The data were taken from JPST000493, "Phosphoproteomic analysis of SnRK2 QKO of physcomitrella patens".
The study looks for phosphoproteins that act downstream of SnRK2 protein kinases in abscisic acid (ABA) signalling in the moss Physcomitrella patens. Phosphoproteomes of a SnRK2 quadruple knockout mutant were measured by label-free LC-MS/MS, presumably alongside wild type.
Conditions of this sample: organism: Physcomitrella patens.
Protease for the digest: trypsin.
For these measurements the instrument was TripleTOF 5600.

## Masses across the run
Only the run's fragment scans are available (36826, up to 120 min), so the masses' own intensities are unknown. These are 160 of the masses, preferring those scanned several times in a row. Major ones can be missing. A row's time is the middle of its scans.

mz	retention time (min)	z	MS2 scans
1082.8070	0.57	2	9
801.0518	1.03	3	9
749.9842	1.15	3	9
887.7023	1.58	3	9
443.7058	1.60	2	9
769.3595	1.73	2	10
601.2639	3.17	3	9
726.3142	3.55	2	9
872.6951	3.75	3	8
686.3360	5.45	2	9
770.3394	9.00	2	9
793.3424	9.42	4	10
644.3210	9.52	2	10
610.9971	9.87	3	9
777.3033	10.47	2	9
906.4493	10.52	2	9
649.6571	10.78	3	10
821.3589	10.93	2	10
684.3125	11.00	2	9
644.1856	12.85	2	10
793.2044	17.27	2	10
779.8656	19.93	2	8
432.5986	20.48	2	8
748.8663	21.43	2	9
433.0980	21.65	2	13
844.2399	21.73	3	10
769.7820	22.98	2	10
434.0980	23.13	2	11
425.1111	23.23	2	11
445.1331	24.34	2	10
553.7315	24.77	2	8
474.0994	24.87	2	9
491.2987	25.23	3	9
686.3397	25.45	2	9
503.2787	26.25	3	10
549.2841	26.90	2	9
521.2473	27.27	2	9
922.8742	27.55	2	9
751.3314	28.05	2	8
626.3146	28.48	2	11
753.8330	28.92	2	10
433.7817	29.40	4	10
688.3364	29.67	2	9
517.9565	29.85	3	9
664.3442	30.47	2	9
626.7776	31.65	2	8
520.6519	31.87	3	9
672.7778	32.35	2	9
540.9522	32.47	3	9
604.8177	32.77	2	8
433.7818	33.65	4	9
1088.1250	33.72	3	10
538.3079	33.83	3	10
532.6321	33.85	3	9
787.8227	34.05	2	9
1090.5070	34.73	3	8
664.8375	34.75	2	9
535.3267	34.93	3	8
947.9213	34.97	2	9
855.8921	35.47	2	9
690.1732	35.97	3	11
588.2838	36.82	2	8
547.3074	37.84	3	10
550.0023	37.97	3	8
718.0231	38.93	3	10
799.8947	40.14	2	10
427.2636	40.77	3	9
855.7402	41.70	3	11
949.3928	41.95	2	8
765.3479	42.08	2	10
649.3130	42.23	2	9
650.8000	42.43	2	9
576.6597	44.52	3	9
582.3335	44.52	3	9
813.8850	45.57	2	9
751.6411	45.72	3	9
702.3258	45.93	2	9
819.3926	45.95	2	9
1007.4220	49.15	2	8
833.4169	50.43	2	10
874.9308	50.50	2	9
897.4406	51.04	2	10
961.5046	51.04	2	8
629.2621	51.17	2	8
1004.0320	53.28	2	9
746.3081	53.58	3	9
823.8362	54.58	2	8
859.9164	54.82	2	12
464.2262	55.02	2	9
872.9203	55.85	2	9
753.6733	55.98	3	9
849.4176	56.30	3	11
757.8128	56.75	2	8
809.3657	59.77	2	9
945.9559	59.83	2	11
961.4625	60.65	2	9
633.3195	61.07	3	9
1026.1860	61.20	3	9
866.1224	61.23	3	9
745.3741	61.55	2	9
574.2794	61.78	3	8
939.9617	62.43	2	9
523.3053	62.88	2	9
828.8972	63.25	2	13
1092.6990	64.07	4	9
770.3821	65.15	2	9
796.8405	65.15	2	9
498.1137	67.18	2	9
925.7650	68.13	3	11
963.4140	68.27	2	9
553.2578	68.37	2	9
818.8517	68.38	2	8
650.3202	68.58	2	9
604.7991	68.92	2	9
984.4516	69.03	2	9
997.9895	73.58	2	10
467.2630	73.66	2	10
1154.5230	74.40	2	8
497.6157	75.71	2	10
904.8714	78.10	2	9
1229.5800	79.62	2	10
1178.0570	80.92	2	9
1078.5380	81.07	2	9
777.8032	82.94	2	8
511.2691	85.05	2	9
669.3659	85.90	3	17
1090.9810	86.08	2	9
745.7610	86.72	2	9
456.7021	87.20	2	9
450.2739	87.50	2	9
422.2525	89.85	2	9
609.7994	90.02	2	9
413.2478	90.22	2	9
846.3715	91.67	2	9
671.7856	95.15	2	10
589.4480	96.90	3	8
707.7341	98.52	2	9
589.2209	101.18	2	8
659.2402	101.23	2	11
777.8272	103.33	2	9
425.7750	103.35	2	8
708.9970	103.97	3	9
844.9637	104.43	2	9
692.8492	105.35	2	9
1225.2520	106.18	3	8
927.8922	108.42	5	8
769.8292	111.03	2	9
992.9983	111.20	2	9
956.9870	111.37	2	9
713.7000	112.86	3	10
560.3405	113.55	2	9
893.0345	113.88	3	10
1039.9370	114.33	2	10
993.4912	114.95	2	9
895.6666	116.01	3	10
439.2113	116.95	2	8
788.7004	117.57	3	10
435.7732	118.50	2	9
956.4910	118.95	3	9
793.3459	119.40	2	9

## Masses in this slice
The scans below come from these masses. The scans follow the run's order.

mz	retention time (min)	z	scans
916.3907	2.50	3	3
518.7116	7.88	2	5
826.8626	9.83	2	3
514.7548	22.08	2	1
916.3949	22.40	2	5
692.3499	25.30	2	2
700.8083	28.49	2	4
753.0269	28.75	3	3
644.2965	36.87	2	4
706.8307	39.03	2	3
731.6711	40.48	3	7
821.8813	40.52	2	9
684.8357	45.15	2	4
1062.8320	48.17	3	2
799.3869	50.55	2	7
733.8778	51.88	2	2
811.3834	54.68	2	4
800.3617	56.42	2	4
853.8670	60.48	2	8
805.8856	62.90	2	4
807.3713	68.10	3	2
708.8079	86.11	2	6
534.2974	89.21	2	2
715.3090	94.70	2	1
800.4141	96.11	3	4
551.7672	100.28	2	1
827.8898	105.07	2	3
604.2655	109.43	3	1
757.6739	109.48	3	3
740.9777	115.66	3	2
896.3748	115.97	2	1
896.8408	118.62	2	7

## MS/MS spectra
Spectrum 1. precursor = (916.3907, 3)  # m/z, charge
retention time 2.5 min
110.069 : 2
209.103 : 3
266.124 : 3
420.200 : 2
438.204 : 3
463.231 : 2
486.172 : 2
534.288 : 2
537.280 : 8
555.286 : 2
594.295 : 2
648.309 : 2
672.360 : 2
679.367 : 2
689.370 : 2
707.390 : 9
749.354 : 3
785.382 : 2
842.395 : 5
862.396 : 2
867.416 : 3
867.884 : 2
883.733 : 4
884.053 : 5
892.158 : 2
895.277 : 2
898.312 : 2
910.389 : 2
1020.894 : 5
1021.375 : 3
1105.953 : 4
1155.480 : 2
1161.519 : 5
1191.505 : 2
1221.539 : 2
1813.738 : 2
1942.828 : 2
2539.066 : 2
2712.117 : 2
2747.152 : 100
Plausible peptides: {"AHGTAVGLPSDADM(ox)GNS(ph)EVGHNAMGAGK": "55%", "AHGTAVGLPS(ph)DADM(ox)GNSEVGHNAMGAGK": "35%"}
These differ only in where the modification sits.
Labelled peaks for the leading candidate:
* 463.231 = y5
* 648.309 = y7
* 785.382 = y8
* 842.395 = y9
* 1020.894 = y20^2
* 1105.953 = y22^2
* 1155.480 = y23^2
* 2539.066 = y26
* 209.103 = b2
* 266.124 = b3
* 438.204 = b5
* 537.280 = b6
* 594.295 = b7
* 707.390 = b8
* 1942.828 = y20-H3PO4
* 420.200 = b5-H2O
* 689.370 = b8-H2O
* 883.733 = parent-H3PO4^3
* 910.389 = parent-H2O^3
* 2747.152 = parent
* 110.069 = imm. H

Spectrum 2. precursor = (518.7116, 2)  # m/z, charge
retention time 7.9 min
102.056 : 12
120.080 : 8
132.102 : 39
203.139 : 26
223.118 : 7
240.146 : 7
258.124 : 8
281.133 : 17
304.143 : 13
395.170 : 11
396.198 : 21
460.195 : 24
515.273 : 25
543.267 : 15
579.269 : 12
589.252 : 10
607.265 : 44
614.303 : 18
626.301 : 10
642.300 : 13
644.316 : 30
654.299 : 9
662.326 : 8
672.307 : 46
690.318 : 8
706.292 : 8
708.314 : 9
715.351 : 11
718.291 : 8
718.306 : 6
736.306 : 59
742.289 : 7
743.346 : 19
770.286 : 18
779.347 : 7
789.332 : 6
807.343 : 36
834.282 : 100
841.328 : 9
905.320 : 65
Plausible peptides: {"RM(ox)SS(ph)FEAL": "60%", "RM(ox)S(ph)SFEAL": "40%"}
These differ only in where the modification sits.
Labelled peaks for the leading candidate:
* 132.102 = y1
* 203.139 = y2
* 304.143 = b2
* 834.282 = b6
* 905.320 = b7
* 240.146 = b2-CH4SO
* 460.195 = b4-H3PO4
* 607.265 = b5-H3PO4
* 736.306 = b6-H3PO4
* 770.286 = b6-CH4SO
* 807.343 = b7-H3PO4
* 841.328 = b7-CH4SO
* 102.056 = imm. E
* 120.080 = imm. F

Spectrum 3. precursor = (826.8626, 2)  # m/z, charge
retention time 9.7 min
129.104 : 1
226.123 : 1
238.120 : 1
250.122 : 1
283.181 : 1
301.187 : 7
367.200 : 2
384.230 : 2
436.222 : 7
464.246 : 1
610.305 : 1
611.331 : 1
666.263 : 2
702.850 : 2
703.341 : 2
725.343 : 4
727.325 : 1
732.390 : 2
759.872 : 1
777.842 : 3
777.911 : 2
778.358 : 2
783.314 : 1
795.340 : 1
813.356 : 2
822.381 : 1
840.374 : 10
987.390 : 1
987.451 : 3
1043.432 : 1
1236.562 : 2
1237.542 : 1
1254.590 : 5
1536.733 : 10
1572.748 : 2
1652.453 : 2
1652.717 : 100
Plausible peptides: {"PPSTVQDDFPST(ph)PGK": "75%", "PPSTVQDDFPS(ph)TPGK": "15%"}
These differ only in where the modification sits.
Labelled peaks for the leading candidate:
* 301.187 = y3
* 813.356 = y7
* 725.343 = b7
* 840.374 = b8
* 987.451 = b9
* 129.104 = y1-H2O
* 795.340 = y7-H2O
* 464.246 = b5-H2O
* 1652.717 = parent

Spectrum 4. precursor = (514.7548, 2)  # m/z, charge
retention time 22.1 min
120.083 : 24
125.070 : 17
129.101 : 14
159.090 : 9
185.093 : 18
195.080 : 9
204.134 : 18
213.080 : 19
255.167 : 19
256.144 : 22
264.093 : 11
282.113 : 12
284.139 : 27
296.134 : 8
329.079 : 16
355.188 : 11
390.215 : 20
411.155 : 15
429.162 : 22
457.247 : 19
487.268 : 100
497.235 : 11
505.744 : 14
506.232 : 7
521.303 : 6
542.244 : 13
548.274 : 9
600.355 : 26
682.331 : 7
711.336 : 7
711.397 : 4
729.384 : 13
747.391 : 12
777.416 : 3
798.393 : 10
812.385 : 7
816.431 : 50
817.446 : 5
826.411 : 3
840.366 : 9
Plausible peptides: {"DPSEIPWGK": "99%"}
Labelled peaks:
* 204.134 = y2
* 390.215 = y3
* 487.268 = y4
* 600.355 = y5
* 729.384 = y6
* 816.431 = y7
* 457.247 = y8^2
* 429.162 = b4
* 542.244 = b5
* 129.101 = y1-H2O
* 195.080 = b2-H2O
* 282.113 = b3-H2O
* 411.155 = b4-H2O
* 185.093 = a2
* 505.744 = parent-H2O^2
* 256.144 = internal PW-CO
* 284.139 = internal PW
* 159.090 = imm. W

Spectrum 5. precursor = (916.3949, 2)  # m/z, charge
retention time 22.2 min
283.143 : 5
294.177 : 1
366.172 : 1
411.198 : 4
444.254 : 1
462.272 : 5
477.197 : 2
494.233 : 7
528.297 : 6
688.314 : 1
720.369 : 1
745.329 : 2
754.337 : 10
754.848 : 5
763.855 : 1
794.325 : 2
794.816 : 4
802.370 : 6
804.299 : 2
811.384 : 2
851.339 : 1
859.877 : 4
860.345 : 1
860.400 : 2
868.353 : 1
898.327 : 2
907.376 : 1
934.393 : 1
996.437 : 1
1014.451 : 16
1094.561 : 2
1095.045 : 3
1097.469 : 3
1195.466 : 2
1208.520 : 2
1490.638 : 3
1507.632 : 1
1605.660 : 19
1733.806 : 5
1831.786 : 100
Plausible peptides: {"(ac)-ALPGQQT(ph)PDNC(cam)PHFK": "99%"}
Labelled peaks:
* 528.297 = y4
* 802.370 = y6
* 1014.451 = y8
* 1195.466 = y9
* 1605.660 = y13
* 859.877 = y14^2
* 996.437 = y8-H2O
* 754.337 = y13-H3PO4^2
* 794.325 = y13-H2O^2
* 794.816 = y13-NH3^2
* 720.369 = b7-H3PO4
* 1831.786 = parent
* 283.143 = internal PGQ
* 411.198 = internal PGQQ

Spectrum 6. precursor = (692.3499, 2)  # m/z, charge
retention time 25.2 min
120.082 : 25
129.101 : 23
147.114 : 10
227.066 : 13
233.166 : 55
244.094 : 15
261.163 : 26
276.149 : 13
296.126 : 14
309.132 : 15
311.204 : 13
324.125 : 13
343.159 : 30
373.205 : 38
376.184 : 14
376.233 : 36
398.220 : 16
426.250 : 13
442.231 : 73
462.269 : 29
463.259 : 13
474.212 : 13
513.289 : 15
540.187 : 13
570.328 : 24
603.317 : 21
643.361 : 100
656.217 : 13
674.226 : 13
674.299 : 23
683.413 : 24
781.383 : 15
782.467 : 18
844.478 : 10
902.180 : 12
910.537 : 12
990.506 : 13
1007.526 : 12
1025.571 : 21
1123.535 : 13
Plausible peptides: {"FLDQVLKS(ph)PEK": "99%"}
Labelled peaks:
* 147.114 = y1
* 373.205 = y3
* 781.383 = y6
* 1123.535 = y9
* 261.163 = b2
* 376.184 = b3
* 603.317 = b5
* 844.478 = b7
* 129.101 = y1-H2O
* 442.231 = y4-H3PO4
* 570.328 = y5-H3PO4
* 683.413 = y6-H3PO4
* 782.467 = y7-H3PO4
* 910.537 = y8-H3PO4
* 990.506 = y8-H2O
* 1025.571 = y9-H3PO4
* 513.289 = y9-H3PO4^2
* 233.166 = a2
* 643.361 = parent-H3PO4^2
* 244.094 = internal DQ
* 343.159 = internal DQV
* 120.082 = imm. F

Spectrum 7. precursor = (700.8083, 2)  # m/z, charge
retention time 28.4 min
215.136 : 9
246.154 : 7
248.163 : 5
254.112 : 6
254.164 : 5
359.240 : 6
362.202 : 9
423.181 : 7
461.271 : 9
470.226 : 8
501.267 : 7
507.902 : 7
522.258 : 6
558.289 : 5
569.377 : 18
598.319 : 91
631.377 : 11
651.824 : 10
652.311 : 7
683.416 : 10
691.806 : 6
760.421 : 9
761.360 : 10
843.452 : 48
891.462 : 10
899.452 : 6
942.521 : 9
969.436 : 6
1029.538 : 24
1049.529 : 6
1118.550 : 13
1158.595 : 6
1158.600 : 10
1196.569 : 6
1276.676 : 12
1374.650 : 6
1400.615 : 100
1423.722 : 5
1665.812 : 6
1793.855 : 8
Plausible peptides: {"S(ph)PSGTMEGIVNTK": "55%", "SPS(ph)GTMEGIVNTK": "40%"}
These differ only in where the modification sits.
Labelled peaks for the leading candidate:
* 248.163 = y2
* 362.202 = y3
* 461.271 = y4
* 631.377 = y6
* 760.421 = y7
* 891.462 = y8
* 1049.529 = y10
* 1118.550 = y11-H2O
* 254.112 = b3-H3PO4
* 651.824 = parent-H3PO4^2
* 691.806 = parent-H2O^2
* 1400.615 = parent

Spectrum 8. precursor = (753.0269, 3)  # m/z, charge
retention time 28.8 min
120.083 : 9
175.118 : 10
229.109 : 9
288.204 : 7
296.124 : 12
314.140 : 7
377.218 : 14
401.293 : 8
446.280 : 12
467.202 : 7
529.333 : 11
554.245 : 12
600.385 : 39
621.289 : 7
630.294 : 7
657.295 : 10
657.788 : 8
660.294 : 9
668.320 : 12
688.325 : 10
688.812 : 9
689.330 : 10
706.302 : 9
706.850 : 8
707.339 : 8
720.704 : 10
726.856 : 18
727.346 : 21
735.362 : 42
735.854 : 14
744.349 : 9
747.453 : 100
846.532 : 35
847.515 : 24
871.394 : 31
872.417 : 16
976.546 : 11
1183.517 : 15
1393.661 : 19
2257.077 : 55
Plausible peptides: {"DNQHPPS(ph)LPDTEVFAQLLR": "80%", "DNQHPPSLPDT(ph)EVFAQLLR": "10%"}
These differ only in where the modification sits.
Labelled peaks for the leading candidate:
* 175.118 = y1
* 288.204 = y2
* 401.293 = y3
* 600.385 = y5
* 747.453 = y6
* 846.532 = y7
* 871.394 = b8-H3PO4
* 657.295 = b12-H3PO4^2
* 2257.077 = parent
* 120.083 = imm. F

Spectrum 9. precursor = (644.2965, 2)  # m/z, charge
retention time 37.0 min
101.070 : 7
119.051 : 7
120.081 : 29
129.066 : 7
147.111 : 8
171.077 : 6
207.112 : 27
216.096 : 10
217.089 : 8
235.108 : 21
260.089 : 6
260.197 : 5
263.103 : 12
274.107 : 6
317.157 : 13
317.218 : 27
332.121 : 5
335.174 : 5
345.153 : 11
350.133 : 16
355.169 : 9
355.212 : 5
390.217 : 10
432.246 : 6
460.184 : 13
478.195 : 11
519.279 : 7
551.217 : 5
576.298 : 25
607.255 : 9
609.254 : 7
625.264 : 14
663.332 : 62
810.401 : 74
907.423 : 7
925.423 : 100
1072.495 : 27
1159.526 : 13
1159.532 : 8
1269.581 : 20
Plausible peptides: {"GASFDFSGSDGLK": "99%"}
Labelled peaks:
* 147.111 = y1
* 260.197 = y2
* 317.218 = y3
* 432.246 = y4
* 519.279 = y5
* 576.298 = y6
* 663.332 = y7
* 810.401 = y8
* 925.423 = y9
* 1072.495 = y10
* 1159.526 = y11
* 129.066 = b2
* 216.096 = b3
* 478.195 = b5
* 625.264 = b6
* 907.423 = y9-H2O
* 345.153 = b4-H2O
* 460.184 = b5-H2O
* 607.255 = b6-H2O
* 101.070 = a2
* 207.112 = internal SF-CO
* 235.108 = internal SF
* 260.089 = internal GSD
* 263.103 = internal FD
* 350.133 = internal SFD
* 120.081 = imm. F

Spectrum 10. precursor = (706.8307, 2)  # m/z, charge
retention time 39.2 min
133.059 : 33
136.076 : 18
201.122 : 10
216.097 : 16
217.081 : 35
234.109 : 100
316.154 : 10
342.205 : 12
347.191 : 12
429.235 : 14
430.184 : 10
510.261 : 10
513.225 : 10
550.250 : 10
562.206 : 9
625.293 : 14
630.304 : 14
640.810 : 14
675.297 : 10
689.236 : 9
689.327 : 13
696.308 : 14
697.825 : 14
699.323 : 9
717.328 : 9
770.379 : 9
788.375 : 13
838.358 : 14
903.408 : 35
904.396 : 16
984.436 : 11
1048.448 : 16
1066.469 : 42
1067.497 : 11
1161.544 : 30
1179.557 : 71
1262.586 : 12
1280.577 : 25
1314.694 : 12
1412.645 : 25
Plausible peptides: {"LDLSGGSSADYITN": "99%"}
Labelled peaks:
* 133.059 = y1
* 234.109 = y2
* 347.191 = y3
* 510.261 = y4
* 625.293 = y5
* 696.308 = y6
* 984.436 = y10
* 342.205 = b3
* 429.235 = b4
* 630.304 = b7
* 717.328 = b8
* 788.375 = b9
* 903.408 = b10
* 1066.469 = b11
* 1179.557 = b12
* 1280.577 = b13
* 216.097 = y2-H2O
* 217.081 = y2-NH3
* 699.323 = b8-H2O
* 770.379 = b9-H2O
* 1048.448 = b11-H2O
* 1161.544 = b12-H2O
* 1262.586 = b13-H2O
* 201.122 = a2
* 697.825 = parent-H2O^2
* 1412.645 = parent
* 136.076 = imm. Y

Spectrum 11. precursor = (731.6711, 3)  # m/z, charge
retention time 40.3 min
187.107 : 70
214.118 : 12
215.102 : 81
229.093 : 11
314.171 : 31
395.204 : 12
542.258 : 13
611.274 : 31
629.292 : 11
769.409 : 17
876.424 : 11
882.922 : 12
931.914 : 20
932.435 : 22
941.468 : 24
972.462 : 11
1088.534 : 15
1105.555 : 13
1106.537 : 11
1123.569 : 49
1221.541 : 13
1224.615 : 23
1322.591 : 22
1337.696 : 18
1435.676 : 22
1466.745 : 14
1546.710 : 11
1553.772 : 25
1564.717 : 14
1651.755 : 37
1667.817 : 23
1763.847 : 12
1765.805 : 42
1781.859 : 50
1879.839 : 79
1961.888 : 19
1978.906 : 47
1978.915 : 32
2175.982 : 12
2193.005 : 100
Plausible peptides: no reliable match

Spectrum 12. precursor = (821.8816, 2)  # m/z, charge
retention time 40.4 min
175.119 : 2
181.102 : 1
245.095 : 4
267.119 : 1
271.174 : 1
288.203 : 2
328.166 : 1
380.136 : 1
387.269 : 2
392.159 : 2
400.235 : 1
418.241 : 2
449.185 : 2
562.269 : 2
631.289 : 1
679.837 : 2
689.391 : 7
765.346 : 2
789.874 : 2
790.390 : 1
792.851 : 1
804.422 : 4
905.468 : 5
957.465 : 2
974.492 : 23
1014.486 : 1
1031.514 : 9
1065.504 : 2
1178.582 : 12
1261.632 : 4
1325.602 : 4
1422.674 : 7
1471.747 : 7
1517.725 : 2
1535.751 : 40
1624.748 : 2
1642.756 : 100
Plausible peptides: {"LPM(diox)FGC(cam)TDSSQVLR": "40%", "other": "60%"}
Labelled peaks:
* 175.119 = y1
* 288.203 = y2
* 387.269 = y3
* 689.391 = y6
* 804.422 = y7
* 905.468 = y8
* 1065.504 = y9
* 765.346 = y13^2
* 271.174 = y2-NH3
* 1642.756 = parent

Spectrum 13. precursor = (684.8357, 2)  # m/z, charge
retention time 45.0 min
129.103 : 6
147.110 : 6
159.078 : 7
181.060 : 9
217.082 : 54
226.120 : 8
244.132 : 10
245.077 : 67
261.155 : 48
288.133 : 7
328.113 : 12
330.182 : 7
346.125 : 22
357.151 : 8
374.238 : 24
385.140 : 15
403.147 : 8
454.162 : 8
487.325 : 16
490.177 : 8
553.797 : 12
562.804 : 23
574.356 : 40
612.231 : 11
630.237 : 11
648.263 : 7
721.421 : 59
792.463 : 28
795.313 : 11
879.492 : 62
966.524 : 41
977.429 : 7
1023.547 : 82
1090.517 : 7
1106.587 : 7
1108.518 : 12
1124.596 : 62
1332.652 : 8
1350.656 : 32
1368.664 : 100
Plausible peptides: {"DETGSSAFSLINK": "99%"}
Labelled peaks:
* 147.110 = y1
* 261.155 = y2
* 374.238 = y3
* 487.325 = y4
* 574.356 = y5
* 721.421 = y6
* 792.463 = y7
* 879.492 = y8
* 966.524 = y9
* 1023.547 = y10
* 1124.596 = y11
* 562.804 = y11^2
* 245.077 = b2
* 346.125 = b3
* 403.147 = b4
* 490.177 = b5
* 795.313 = b8
* 1108.518 = b11
* 129.103 = y1-H2O
* 244.132 = y2-NH3
* 1106.587 = y11-H2O
* 553.797 = y11-H2O^2
* 328.113 = b3-H2O
* 385.140 = b4-H2O
* 630.237 = b7-H2O
* 977.429 = b10-H2O
* 1090.517 = b11-H2O
* 217.082 = a2
* 1368.664 = parent
* 159.078 = internal TG

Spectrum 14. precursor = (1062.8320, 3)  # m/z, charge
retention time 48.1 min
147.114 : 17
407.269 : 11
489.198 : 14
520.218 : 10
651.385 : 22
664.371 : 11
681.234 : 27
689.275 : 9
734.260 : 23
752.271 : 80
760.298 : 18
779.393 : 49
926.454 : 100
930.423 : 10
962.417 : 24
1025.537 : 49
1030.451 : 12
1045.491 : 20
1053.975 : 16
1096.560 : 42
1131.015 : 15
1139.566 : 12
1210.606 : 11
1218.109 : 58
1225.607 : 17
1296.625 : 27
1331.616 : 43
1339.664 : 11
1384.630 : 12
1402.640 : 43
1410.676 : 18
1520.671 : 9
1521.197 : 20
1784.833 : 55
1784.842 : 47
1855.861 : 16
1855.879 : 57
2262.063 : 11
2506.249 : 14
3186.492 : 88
Plausible peptides: {"SAEDDYAPLVGNVAPDFEAEAVFDQEFIK": "99%"}
Labelled peaks:
* 147.114 = y1
* 407.269 = y3
* 664.371 = y5
* 779.393 = y6
* 926.454 = y7
* 1025.537 = y8
* 1096.560 = y9
* 1225.607 = y10
* 1296.625 = y11
* 1784.842 = y15
* 1855.879 = y16
* 1218.109 = y22^2
* 2506.249 = y23
* 681.234 = b6
* 752.271 = b7
* 962.417 = b9
* 1331.616 = b13
* 1402.640 = b14
* 734.260 = b7-H2O
* 1384.630 = b14-H2O
* 3186.492 = parent
* 489.198 = internal PDFE
* 689.275 = internal PDFEAE

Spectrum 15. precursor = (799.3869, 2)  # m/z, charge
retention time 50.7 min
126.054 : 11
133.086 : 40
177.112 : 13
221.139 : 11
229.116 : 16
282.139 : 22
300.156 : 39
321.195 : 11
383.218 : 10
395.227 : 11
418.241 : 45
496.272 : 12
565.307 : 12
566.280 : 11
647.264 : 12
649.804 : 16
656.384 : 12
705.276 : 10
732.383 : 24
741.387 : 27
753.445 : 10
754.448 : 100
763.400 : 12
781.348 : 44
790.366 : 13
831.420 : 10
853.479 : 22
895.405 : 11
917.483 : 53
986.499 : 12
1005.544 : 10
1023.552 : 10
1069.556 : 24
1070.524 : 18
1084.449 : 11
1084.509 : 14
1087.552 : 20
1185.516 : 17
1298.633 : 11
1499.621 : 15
Plausible peptides: {"EVALTS(ph)PGSM(ox)LQLR": "85%", "other": "15%"}
Labelled peaks:
* 763.400 = y6
* 917.483 = y8
* 1185.516 = y10
* 1298.633 = y11
* 649.804 = y11^2
* 229.116 = b2
* 300.156 = b3
* 853.479 = y8-CH4SO
* 986.499 = y9-H3PO4
* 1087.552 = y10-H3PO4
* 282.139 = b3-H2O
* 395.227 = b4-H2O
* 496.272 = b5-H2O
* 1084.509 = b11-H3PO4
* 790.366 = parent-H2O^2

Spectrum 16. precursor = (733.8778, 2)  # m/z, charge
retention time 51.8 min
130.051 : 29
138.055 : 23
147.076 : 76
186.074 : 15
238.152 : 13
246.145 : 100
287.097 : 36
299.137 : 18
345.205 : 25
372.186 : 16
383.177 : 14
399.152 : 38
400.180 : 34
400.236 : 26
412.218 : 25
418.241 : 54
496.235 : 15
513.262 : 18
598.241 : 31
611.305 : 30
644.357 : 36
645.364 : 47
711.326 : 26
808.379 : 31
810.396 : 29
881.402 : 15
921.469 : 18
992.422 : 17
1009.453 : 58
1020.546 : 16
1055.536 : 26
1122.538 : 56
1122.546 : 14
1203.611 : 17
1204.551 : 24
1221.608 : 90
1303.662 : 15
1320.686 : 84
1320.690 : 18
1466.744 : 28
Plausible peptides: unidentified

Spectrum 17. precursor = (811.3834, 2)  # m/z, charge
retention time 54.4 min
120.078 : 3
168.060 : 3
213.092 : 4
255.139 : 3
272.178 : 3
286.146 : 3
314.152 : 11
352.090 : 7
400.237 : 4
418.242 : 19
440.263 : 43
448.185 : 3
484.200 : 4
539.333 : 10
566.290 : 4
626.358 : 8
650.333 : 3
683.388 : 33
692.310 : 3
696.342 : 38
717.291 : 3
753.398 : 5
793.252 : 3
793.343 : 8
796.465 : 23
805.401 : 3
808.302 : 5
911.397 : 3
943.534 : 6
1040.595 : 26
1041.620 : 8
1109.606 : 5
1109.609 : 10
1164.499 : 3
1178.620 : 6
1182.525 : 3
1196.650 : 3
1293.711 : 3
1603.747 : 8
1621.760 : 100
Plausible peptides: {"ETPSS(ph)PFLGSVPAPR": "90%", "ETPS(ph)SPFLGSVPAPR": "5%"}
These differ only in where the modification sits.
Labelled peaks for the leading candidate:
* 440.263 = y4
* 539.333 = y5
* 626.358 = y6
* 683.388 = y7
* 796.465 = y8
* 943.534 = y9
* 1040.595 = y10
* 696.342 = y13^2
* 1182.525 = b11
* 1109.609 = y11-H3PO4
* 1196.650 = y12-H3PO4
* 1293.711 = y13-H3PO4
* 484.200 = b5-H3PO4
* 808.302 = b7-H2O
* 1164.499 = b11-H2O
* 1621.760 = parent
* 352.090 = internal PSS(ph)
* 120.078 = imm. F

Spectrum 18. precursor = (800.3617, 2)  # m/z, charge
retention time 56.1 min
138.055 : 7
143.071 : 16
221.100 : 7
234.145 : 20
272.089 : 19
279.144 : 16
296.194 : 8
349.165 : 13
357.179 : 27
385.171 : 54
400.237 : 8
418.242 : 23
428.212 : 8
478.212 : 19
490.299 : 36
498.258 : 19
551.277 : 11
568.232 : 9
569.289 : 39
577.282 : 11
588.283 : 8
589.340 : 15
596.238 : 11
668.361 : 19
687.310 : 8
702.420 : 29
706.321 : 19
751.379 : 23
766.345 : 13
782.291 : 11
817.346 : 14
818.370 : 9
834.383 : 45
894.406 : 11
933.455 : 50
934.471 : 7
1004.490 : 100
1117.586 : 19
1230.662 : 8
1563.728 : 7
Plausible peptides: {"S(ph)DSLLAVQEVEDSK": "70%", "SDS(ph)LLAVQEVEDSK": "25%"}
These differ only in where the modification sits.
Labelled peaks for the leading candidate:
* 234.145 = y2
* 478.212 = y4
* 577.282 = y5
* 706.321 = y6
* 834.383 = y7
* 933.455 = y8
* 1004.490 = y9
* 1117.586 = y10
* 1230.662 = y11
* 596.238 = b5
* 766.345 = b7
* 894.406 = b8
* 817.346 = y7-NH3
* 272.089 = b3-H3PO4
* 385.171 = b4-H3PO4
* 498.258 = b5-H3PO4
* 569.289 = b6-H3PO4
* 668.361 = b7-H3PO4
* 751.379 = parent-H3PO4^2
* 357.179 = internal VQE
* 428.212 = internal AVQE

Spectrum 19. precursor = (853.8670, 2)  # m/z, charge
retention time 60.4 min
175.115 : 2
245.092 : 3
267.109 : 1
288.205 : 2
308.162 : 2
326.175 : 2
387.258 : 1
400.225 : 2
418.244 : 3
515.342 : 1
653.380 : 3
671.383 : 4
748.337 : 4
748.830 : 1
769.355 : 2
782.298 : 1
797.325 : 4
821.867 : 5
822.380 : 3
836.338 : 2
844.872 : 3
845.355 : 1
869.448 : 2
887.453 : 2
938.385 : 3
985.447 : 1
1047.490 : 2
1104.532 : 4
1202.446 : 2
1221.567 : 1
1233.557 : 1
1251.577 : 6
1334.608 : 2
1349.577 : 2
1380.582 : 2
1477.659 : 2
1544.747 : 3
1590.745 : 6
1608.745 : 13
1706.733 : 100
Plausible peptides: {"LPM(ox)FGC(cam)TDSS(ph)QVLR": "50%", "LPM(ox)FGC(cam)TDS(ph)SQVLR": "50%"}
These differ only in where the modification sits.
Labelled peaks for the leading candidate:
* 288.205 = y2
* 515.342 = y4
* 769.355 = y6
* 985.447 = y8
* 1349.577 = y11
* 797.325 = y13^2
* 938.385 = b8
* 671.383 = y6-H3PO4
* 887.453 = y8-H3PO4
* 1047.490 = y9-H3PO4
* 1104.532 = y10-H3PO4
* 1251.577 = y11-H3PO4
* 748.337 = y13-H3PO4^2
* 844.872 = parent-H2O^2
* 845.355 = parent-NH3^2
* 1706.733 = parent

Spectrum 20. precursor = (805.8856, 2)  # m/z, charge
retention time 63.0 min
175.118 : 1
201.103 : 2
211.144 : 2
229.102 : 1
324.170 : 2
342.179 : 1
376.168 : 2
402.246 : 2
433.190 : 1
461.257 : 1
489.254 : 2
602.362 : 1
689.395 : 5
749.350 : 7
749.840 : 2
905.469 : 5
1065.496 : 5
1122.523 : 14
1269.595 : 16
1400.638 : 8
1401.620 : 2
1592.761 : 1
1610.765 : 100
Plausible peptides: {"LPMFGC(cam)TDSSQVLR": "99%"}
Labelled peaks:
* 175.118 = y1
* 602.362 = y5
* 689.395 = y6
* 905.469 = y8
* 1065.496 = y9
* 1122.523 = y10
* 1269.595 = y11
* 1400.638 = y12
* 749.350 = y13^2
* 211.144 = b2
* 342.179 = b3
* 489.254 = b4
* 324.170 = b3-H2O
* 461.257 = a4
* 1610.765 = parent
* 376.168 = internal PMF
* 433.190 = internal PMFG

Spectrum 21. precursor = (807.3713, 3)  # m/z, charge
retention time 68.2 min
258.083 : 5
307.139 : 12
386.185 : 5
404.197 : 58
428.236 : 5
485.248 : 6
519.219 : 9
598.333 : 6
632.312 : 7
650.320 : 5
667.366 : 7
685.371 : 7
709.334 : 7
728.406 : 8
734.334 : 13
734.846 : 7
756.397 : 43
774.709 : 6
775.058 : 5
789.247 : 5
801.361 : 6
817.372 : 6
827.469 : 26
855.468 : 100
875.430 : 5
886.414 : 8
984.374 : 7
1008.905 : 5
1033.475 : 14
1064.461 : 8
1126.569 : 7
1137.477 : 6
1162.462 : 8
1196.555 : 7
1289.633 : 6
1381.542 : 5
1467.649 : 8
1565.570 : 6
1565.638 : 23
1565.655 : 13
Plausible peptides: {"ARQEISAVPSSYFS(ph)GQLDPC(cam)K": "99%"}
Labelled peaks:
* 307.139 = y2
* 404.197 = y3
* 519.219 = y4
* 632.312 = y5
* 817.372 = y7
* 984.374 = y8
* 1381.542 = y11
* 1565.638 = y13
* 485.248 = b4
* 598.333 = b5
* 685.371 = b6
* 756.397 = b7
* 855.468 = b8
* 428.236 = b8^2
* 1126.569 = b11
* 1289.633 = b12
* 1137.477 = b20^2
* 386.185 = y3-H2O
* 886.414 = y8-H3PO4
* 1033.475 = y9-H3PO4
* 1196.555 = y10-H3PO4
* 1467.649 = y13-H3PO4
* 734.334 = y13-H3PO4^2
* 728.406 = a7
* 827.469 = a8
* 774.709 = parent-H3PO4^3
* 801.361 = parent-H2O^3

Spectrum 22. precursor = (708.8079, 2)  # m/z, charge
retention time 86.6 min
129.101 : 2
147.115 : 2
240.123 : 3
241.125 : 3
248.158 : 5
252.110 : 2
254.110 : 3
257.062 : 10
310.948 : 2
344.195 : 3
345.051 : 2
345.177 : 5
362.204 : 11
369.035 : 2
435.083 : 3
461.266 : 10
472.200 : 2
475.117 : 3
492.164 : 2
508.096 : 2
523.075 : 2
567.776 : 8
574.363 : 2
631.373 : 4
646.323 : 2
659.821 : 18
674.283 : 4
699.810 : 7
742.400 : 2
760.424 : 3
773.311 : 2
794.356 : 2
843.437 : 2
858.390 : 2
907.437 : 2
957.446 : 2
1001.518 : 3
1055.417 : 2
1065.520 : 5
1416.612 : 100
Plausible peptides: {"SPS(ph)GTM(ox)EGIVNTK": "85%", "S(ph)PSGTM(ox)EGIVNTK": "15%"}
These differ only in where the modification sits.
Labelled peaks for the leading candidate:
* 147.115 = y1
* 248.158 = y2
* 362.204 = y3
* 461.266 = y4
* 574.363 = y5
* 631.373 = y6
* 760.424 = y7
* 1065.520 = y10
* 1055.417 = b10
* 129.101 = y1-H2O
* 344.195 = y3-H2O
* 345.177 = y3-NH3
* 742.400 = y7-H2O
* 567.776 = y11-H3PO4^2
* 254.110 = b3-H3PO4
* 957.446 = b10-H3PO4
* 659.821 = parent-H3PO4^2
* 699.810 = parent-H2O^2
* 1416.612 = parent

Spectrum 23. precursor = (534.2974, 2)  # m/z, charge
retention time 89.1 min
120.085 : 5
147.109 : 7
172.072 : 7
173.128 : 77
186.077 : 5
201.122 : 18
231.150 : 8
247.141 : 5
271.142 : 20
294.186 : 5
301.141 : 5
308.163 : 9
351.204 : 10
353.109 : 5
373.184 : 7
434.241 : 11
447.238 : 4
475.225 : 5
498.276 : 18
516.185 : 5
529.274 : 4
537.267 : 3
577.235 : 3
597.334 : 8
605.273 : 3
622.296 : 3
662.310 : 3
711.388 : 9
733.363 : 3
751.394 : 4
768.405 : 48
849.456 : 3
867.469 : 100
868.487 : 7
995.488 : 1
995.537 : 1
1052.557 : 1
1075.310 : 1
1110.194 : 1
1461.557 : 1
Plausible peptides: {"SIVGNVFGFK": "99%"}
Labelled peaks:
* 294.186 = y2
* 351.204 = y3
* 498.276 = y4
* 597.334 = y5
* 711.388 = y6
* 768.405 = y7
* 867.469 = y8
* 434.241 = y8^2
* 201.122 = b2
* 173.128 = a2
* 172.072 = internal GN
* 271.142 = internal VGN

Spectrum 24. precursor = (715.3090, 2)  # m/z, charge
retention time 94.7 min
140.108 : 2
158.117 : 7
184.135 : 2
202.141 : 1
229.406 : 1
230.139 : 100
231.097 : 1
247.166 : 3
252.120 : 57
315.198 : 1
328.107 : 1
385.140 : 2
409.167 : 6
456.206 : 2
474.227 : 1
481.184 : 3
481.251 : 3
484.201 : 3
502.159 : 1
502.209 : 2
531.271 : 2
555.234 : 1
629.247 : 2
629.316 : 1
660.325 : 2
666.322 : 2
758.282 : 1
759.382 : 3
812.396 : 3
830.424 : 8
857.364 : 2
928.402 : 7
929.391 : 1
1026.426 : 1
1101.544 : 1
Plausible peptides: {"ETDGVAVESEVS(ph)K": "90%", "ETDGVAVES(ph)EVSK": "5%"}
These differ only in where the modification sits.
Labelled peaks for the leading candidate:
* 629.247 = y5
* 758.282 = y6
* 857.364 = y7
* 928.402 = y8
* 231.097 = b2
* 502.209 = b5
* 315.198 = y3-H3PO4
* 531.271 = y5-H3PO4
* 660.325 = y6-H3PO4
* 759.382 = y7-H3PO4
* 830.424 = y8-H3PO4
* 1101.544 = y11-H3PO4
* 328.107 = b3-H2O
* 385.140 = b4-H2O
* 484.201 = b5-H2O
* 555.234 = b6-H2O
* 666.322 = parent-H3PO4^2

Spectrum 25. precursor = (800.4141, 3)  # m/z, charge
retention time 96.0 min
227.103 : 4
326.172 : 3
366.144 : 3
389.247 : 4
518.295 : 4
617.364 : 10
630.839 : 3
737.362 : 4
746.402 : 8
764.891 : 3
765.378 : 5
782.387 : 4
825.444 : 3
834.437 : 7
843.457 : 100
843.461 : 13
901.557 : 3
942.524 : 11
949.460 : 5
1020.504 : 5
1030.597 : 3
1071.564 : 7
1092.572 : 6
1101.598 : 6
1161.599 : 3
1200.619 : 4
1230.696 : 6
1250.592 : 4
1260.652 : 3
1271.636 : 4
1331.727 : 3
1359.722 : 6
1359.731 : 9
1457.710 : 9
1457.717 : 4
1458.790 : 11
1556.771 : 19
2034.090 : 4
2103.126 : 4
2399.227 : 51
Plausible peptides: {"VVS(ph)PPRLGLEAEEVPEVETLR": "99%"}
Labelled peaks:
* 389.247 = y3
* 518.295 = y4
* 617.364 = y5
* 746.402 = y6
* 843.457 = y7
* 942.524 = y8
* 1071.564 = y9
* 1200.619 = y10
* 1271.636 = y11
* 2034.090 = y18
* 366.144 = b3
* 1457.710 = b13
* 1556.771 = b14
* 825.444 = y7-H2O
* 2103.126 = y19-H3PO4
* 1101.598 = y20-H3PO4^2
* 901.557 = b9-H3PO4
* 1030.597 = b10-H3PO4
* 1230.696 = b12-H3PO4
* 1359.731 = b13-H3PO4
* 1458.790 = b14-H3PO4
* 2399.227 = parent
* 227.103 = internal PE
* 326.172 = internal EVP

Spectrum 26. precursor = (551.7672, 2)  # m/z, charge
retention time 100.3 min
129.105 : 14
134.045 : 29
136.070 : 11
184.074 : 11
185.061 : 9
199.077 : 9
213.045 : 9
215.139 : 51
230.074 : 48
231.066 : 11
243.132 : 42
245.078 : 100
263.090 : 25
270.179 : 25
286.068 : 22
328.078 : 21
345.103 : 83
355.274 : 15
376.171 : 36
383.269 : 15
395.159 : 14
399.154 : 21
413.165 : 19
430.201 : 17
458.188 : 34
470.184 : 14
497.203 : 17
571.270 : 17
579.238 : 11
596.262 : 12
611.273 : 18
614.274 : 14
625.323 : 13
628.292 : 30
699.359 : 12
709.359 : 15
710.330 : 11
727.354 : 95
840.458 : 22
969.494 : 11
Plausible peptides: {"NDDILGVLED": "99%"}
Labelled peaks:
* 134.045 = y1
* 263.090 = y2
* 376.171 = y3
* 230.074 = b2
* 345.103 = b3
* 458.188 = b4
* 571.270 = b5
* 628.292 = b6
* 727.354 = b7
* 840.458 = b8
* 969.494 = b9
* 245.078 = y2-H2O
* 328.078 = b3-NH3
* 611.273 = b6-NH3
* 709.359 = b7-H2O
* 710.330 = b7-NH3
* 215.139 = internal LE-CO
* 243.132 = internal LE
* 270.179 = internal LGV

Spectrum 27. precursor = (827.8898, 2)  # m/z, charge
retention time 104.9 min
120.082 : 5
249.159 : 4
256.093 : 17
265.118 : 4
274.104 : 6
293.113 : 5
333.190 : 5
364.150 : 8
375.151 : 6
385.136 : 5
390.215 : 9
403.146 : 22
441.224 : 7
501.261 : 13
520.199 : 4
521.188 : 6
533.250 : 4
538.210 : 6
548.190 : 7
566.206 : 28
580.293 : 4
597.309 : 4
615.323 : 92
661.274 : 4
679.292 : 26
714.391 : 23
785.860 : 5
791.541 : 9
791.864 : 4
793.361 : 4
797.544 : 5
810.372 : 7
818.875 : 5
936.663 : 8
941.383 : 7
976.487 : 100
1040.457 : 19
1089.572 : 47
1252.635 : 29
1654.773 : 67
Plausible peptides: {"DSAEYIFDVPQGWK": "99%"}
Labelled peaks:
* 333.190 = y2
* 390.215 = y3
* 615.323 = y5
* 714.391 = y6
* 976.487 = y8
* 1089.572 = y9
* 1252.635 = y10
* 274.104 = b3
* 403.146 = b4
* 566.206 = b5
* 679.292 = b6
* 941.383 = b8
* 1040.457 = b9
* 256.093 = b3-H2O
* 385.136 = b4-H2O
* 661.274 = b6-H2O
* 375.151 = a4
* 538.210 = a5
* 818.875 = parent-H2O^2
* 1654.773 = parent
* 265.118 = internal EY-CO
* 293.113 = internal EY
* 364.150 = internal AEY
* 120.082 = imm. F

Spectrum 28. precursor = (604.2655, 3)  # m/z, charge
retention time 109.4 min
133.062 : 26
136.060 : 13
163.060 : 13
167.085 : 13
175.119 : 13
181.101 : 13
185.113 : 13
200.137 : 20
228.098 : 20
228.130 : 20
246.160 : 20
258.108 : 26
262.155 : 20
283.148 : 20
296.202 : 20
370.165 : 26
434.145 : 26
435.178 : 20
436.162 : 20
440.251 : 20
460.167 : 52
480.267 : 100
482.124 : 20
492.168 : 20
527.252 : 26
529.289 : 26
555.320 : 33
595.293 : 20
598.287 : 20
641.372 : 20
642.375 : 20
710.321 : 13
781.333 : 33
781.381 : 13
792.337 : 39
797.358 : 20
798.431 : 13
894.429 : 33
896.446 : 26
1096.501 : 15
Plausible peptides: {"NLDDGEASDLADDPHAR": "99%"}
Labelled peaks:
* 175.119 = y1
* 480.267 = y4
* 595.293 = y5
* 710.321 = y6
* 1096.501 = y10
* 792.337 = y15^2
* 200.137 = a2
* 258.108 = internal GEA

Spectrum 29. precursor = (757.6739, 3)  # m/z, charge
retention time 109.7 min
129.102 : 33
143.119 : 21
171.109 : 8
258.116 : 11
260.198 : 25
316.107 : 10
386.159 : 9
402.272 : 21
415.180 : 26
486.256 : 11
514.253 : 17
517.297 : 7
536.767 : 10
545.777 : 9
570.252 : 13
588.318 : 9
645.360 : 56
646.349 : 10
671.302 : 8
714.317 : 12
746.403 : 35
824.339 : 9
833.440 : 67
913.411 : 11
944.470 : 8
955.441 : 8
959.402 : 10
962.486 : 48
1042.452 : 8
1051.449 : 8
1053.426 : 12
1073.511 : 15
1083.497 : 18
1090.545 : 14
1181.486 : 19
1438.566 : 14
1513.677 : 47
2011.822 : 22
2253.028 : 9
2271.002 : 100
Plausible peptides: {"VAEDVKS(ph)EDGAQESTGADAAKI": "99%"}
Labelled peaks:
* 260.198 = y2
* 402.272 = y4
* 517.297 = y5
* 645.360 = y7
* 746.403 = y8
* 833.440 = y9
* 962.486 = y10
* 1090.545 = y11
* 545.777 = y11^2
* 415.180 = b4
* 514.253 = b5
* 1053.426 = b9
* 1181.486 = b11
* 1438.566 = b13
* 2011.822 = b20
* 944.470 = y10-H2O
* 1073.511 = y11-NH3
* 536.767 = y11-H2O^2
* 1042.452 = y20-NH3^2
* 955.441 = b9-H3PO4
* 1083.497 = b11-H3PO4
* 714.317 = b14-H3PO4^2
* 143.119 = a2
* 486.256 = a5
* 2271.002 = parent

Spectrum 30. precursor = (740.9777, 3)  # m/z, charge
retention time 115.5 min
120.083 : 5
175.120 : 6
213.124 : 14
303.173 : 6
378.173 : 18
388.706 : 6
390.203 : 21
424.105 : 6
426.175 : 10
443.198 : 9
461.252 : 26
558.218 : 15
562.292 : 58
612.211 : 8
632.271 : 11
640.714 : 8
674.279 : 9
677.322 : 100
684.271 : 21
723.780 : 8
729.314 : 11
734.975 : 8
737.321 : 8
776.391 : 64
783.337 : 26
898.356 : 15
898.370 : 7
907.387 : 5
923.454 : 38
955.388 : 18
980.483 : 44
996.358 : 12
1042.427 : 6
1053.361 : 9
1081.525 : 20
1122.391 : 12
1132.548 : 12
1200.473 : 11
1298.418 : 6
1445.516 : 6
Plausible peptides: {"RGGGDDGS(ph)VDGSTGFVDTASQR": "99%"}
Labelled peaks:
* 175.120 = y1
* 303.173 = y2
* 390.203 = y3
* 461.252 = y4
* 562.292 = y5
* 677.322 = y6
* 776.391 = y7
* 923.454 = y8
* 980.483 = y9
* 1081.525 = y10
* 443.198 = b5
* 558.218 = b6
* 996.358 = b10
* 1053.361 = b11
* 1445.516 = b15
* 426.175 = b5-NH3
* 684.271 = b8-H3PO4
* 783.337 = b9-H3PO4
* 898.370 = b10-H3PO4
* 955.388 = b11-H3PO4
* 1042.427 = b12-H3PO4
* 1122.391 = b12-H2O
* 612.211 = b13-H2O^2
* 1200.473 = b14-H3PO4
* 674.279 = b15-H3PO4^2
* 734.975 = parent-H2O^3
* 120.083 = imm. F

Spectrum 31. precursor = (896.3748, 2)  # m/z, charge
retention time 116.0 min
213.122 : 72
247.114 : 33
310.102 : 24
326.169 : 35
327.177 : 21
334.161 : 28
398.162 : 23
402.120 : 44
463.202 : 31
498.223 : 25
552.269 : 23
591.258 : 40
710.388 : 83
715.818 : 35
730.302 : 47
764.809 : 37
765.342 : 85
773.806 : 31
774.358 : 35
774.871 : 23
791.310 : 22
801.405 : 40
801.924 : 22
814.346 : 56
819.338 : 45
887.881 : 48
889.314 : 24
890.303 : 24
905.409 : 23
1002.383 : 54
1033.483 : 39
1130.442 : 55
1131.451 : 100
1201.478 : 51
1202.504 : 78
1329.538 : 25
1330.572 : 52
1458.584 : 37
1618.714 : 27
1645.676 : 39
Plausible peptides: {"S(ph)PHPSTSDLQAQESVE": "70%", "SPHPS(ph)TSDLQAQESVE": "10%", "SPHPSTS(ph)DLQAQESVE": "10%", "other": "10%"}
These differ only in where the modification sits.
Labelled peaks for the leading candidate:
* 334.161 = y3
* 463.202 = y4
* 591.258 = y5
* 402.120 = b3
* 889.314 = b8
* 1002.383 = b9
* 1130.442 = b10
* 1201.478 = b11
* 1329.538 = b12
* 1458.584 = b13
* 764.809 = b14-NH3^2
* 814.346 = b15-NH3^2

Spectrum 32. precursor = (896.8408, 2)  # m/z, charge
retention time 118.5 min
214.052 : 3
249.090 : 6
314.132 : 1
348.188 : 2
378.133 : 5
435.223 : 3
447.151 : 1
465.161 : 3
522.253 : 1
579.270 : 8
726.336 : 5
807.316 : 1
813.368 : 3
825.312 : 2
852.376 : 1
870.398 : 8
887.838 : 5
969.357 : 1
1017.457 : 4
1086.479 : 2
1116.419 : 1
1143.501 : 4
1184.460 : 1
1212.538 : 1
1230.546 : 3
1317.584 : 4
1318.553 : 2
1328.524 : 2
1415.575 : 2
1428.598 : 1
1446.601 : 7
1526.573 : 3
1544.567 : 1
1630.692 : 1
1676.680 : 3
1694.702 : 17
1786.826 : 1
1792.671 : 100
Plausible peptides: {"TM(ox)ESSGS(ph)FGSFGSSGGSK": "98%"}
Labelled peaks:
* 348.188 = y4
* 435.223 = y5
* 522.253 = y6
* 579.270 = y7
* 726.336 = y8
* 813.368 = y9
* 870.398 = y10
* 1017.457 = y11
* 1184.460 = y12
* 1328.524 = y14
* 1415.575 = y15
* 1544.567 = y16
* 249.090 = b2
* 378.133 = b3
* 465.161 = b4
* 852.376 = y10-H2O
* 1086.479 = y12-H3PO4
* 1143.501 = y13-H3PO4
* 1230.546 = y14-H3PO4
* 1317.584 = y15-H3PO4
* 1446.601 = y16-H3PO4
* 1526.573 = y16-H2O
* 314.132 = b3-CH4SO
* 447.151 = b4-H2O
* 825.312 = b8-H3PO4
* 969.357 = b10-H3PO4
* 1116.419 = b11-H3PO4
* 887.838 = parent-H2O^2
* 1792.671 = parent

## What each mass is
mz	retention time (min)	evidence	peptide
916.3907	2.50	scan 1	AHGTAVGLPSDADM(ox)GNS(ph)EVGHNAMGAGK (site uncertain)
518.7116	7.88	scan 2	RM(ox)SS(ph)FEAL (site uncertain)
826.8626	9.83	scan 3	PPSTVQDDFPST(ph)PGK (site uncertain)
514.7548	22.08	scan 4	DPSEIPWGK
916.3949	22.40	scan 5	(ac)-ALPGQQT(ph)PDNC(cam)PHFK
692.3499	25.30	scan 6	FLDQVLKS(ph)PEK
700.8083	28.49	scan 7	S(ph)PSGTMEGIVNTK (site uncertain)
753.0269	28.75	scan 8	DNQHPPS(ph)LPDTEVFAQLLR (site uncertain)
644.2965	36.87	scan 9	GASFDFSGSDGLK
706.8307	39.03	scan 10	LDLSGGSSADYITN
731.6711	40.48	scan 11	no label
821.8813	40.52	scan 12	LPM(diox)FGC(cam)TDSSQVLR (only a guess)
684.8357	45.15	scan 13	DETGSSAFSLINK
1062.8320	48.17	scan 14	SAEDDYAPLVGNVAPDFEAEAVFDQEFIK
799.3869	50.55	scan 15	EVALTS(ph)PGSM(ox)LQLR
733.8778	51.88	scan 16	no label
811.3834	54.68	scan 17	ETPSS(ph)PFLGSVPAPR (site uncertain)
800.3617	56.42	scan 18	S(ph)DSLLAVQEVEDSK (site uncertain)
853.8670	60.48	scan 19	LPM(ox)FGC(cam)TDSS(ph)QVLR (site uncertain)
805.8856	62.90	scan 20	LPMFGC(cam)TDSSQVLR
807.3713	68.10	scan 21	ARQEISAVPSSYFS(ph)GQLDPC(cam)K
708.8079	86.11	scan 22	SPS(ph)GTM(ox)EGIVNTK (site uncertain)
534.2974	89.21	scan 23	SIVGNVFGFK
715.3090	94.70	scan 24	ETDGVAVESEVS(ph)K (site uncertain)
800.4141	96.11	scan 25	VVS(ph)PPRLGLEAEEVPEVETLR
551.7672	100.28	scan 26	NDDILGVLED
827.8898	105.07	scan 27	DSAEYIFDVPQGWK
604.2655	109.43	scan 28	NLDDGEASDLADDPHAR
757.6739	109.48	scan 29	VAEDVKS(ph)EDGAQESTGADAAKI
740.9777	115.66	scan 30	RGGGDDGS(ph)VDGSTGFVDTASQR
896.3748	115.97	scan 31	S(ph)PHPSTSDLQAQESVE (site uncertain)
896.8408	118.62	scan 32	TM(ox)ESSGS(ph)FGSFGSSGGSK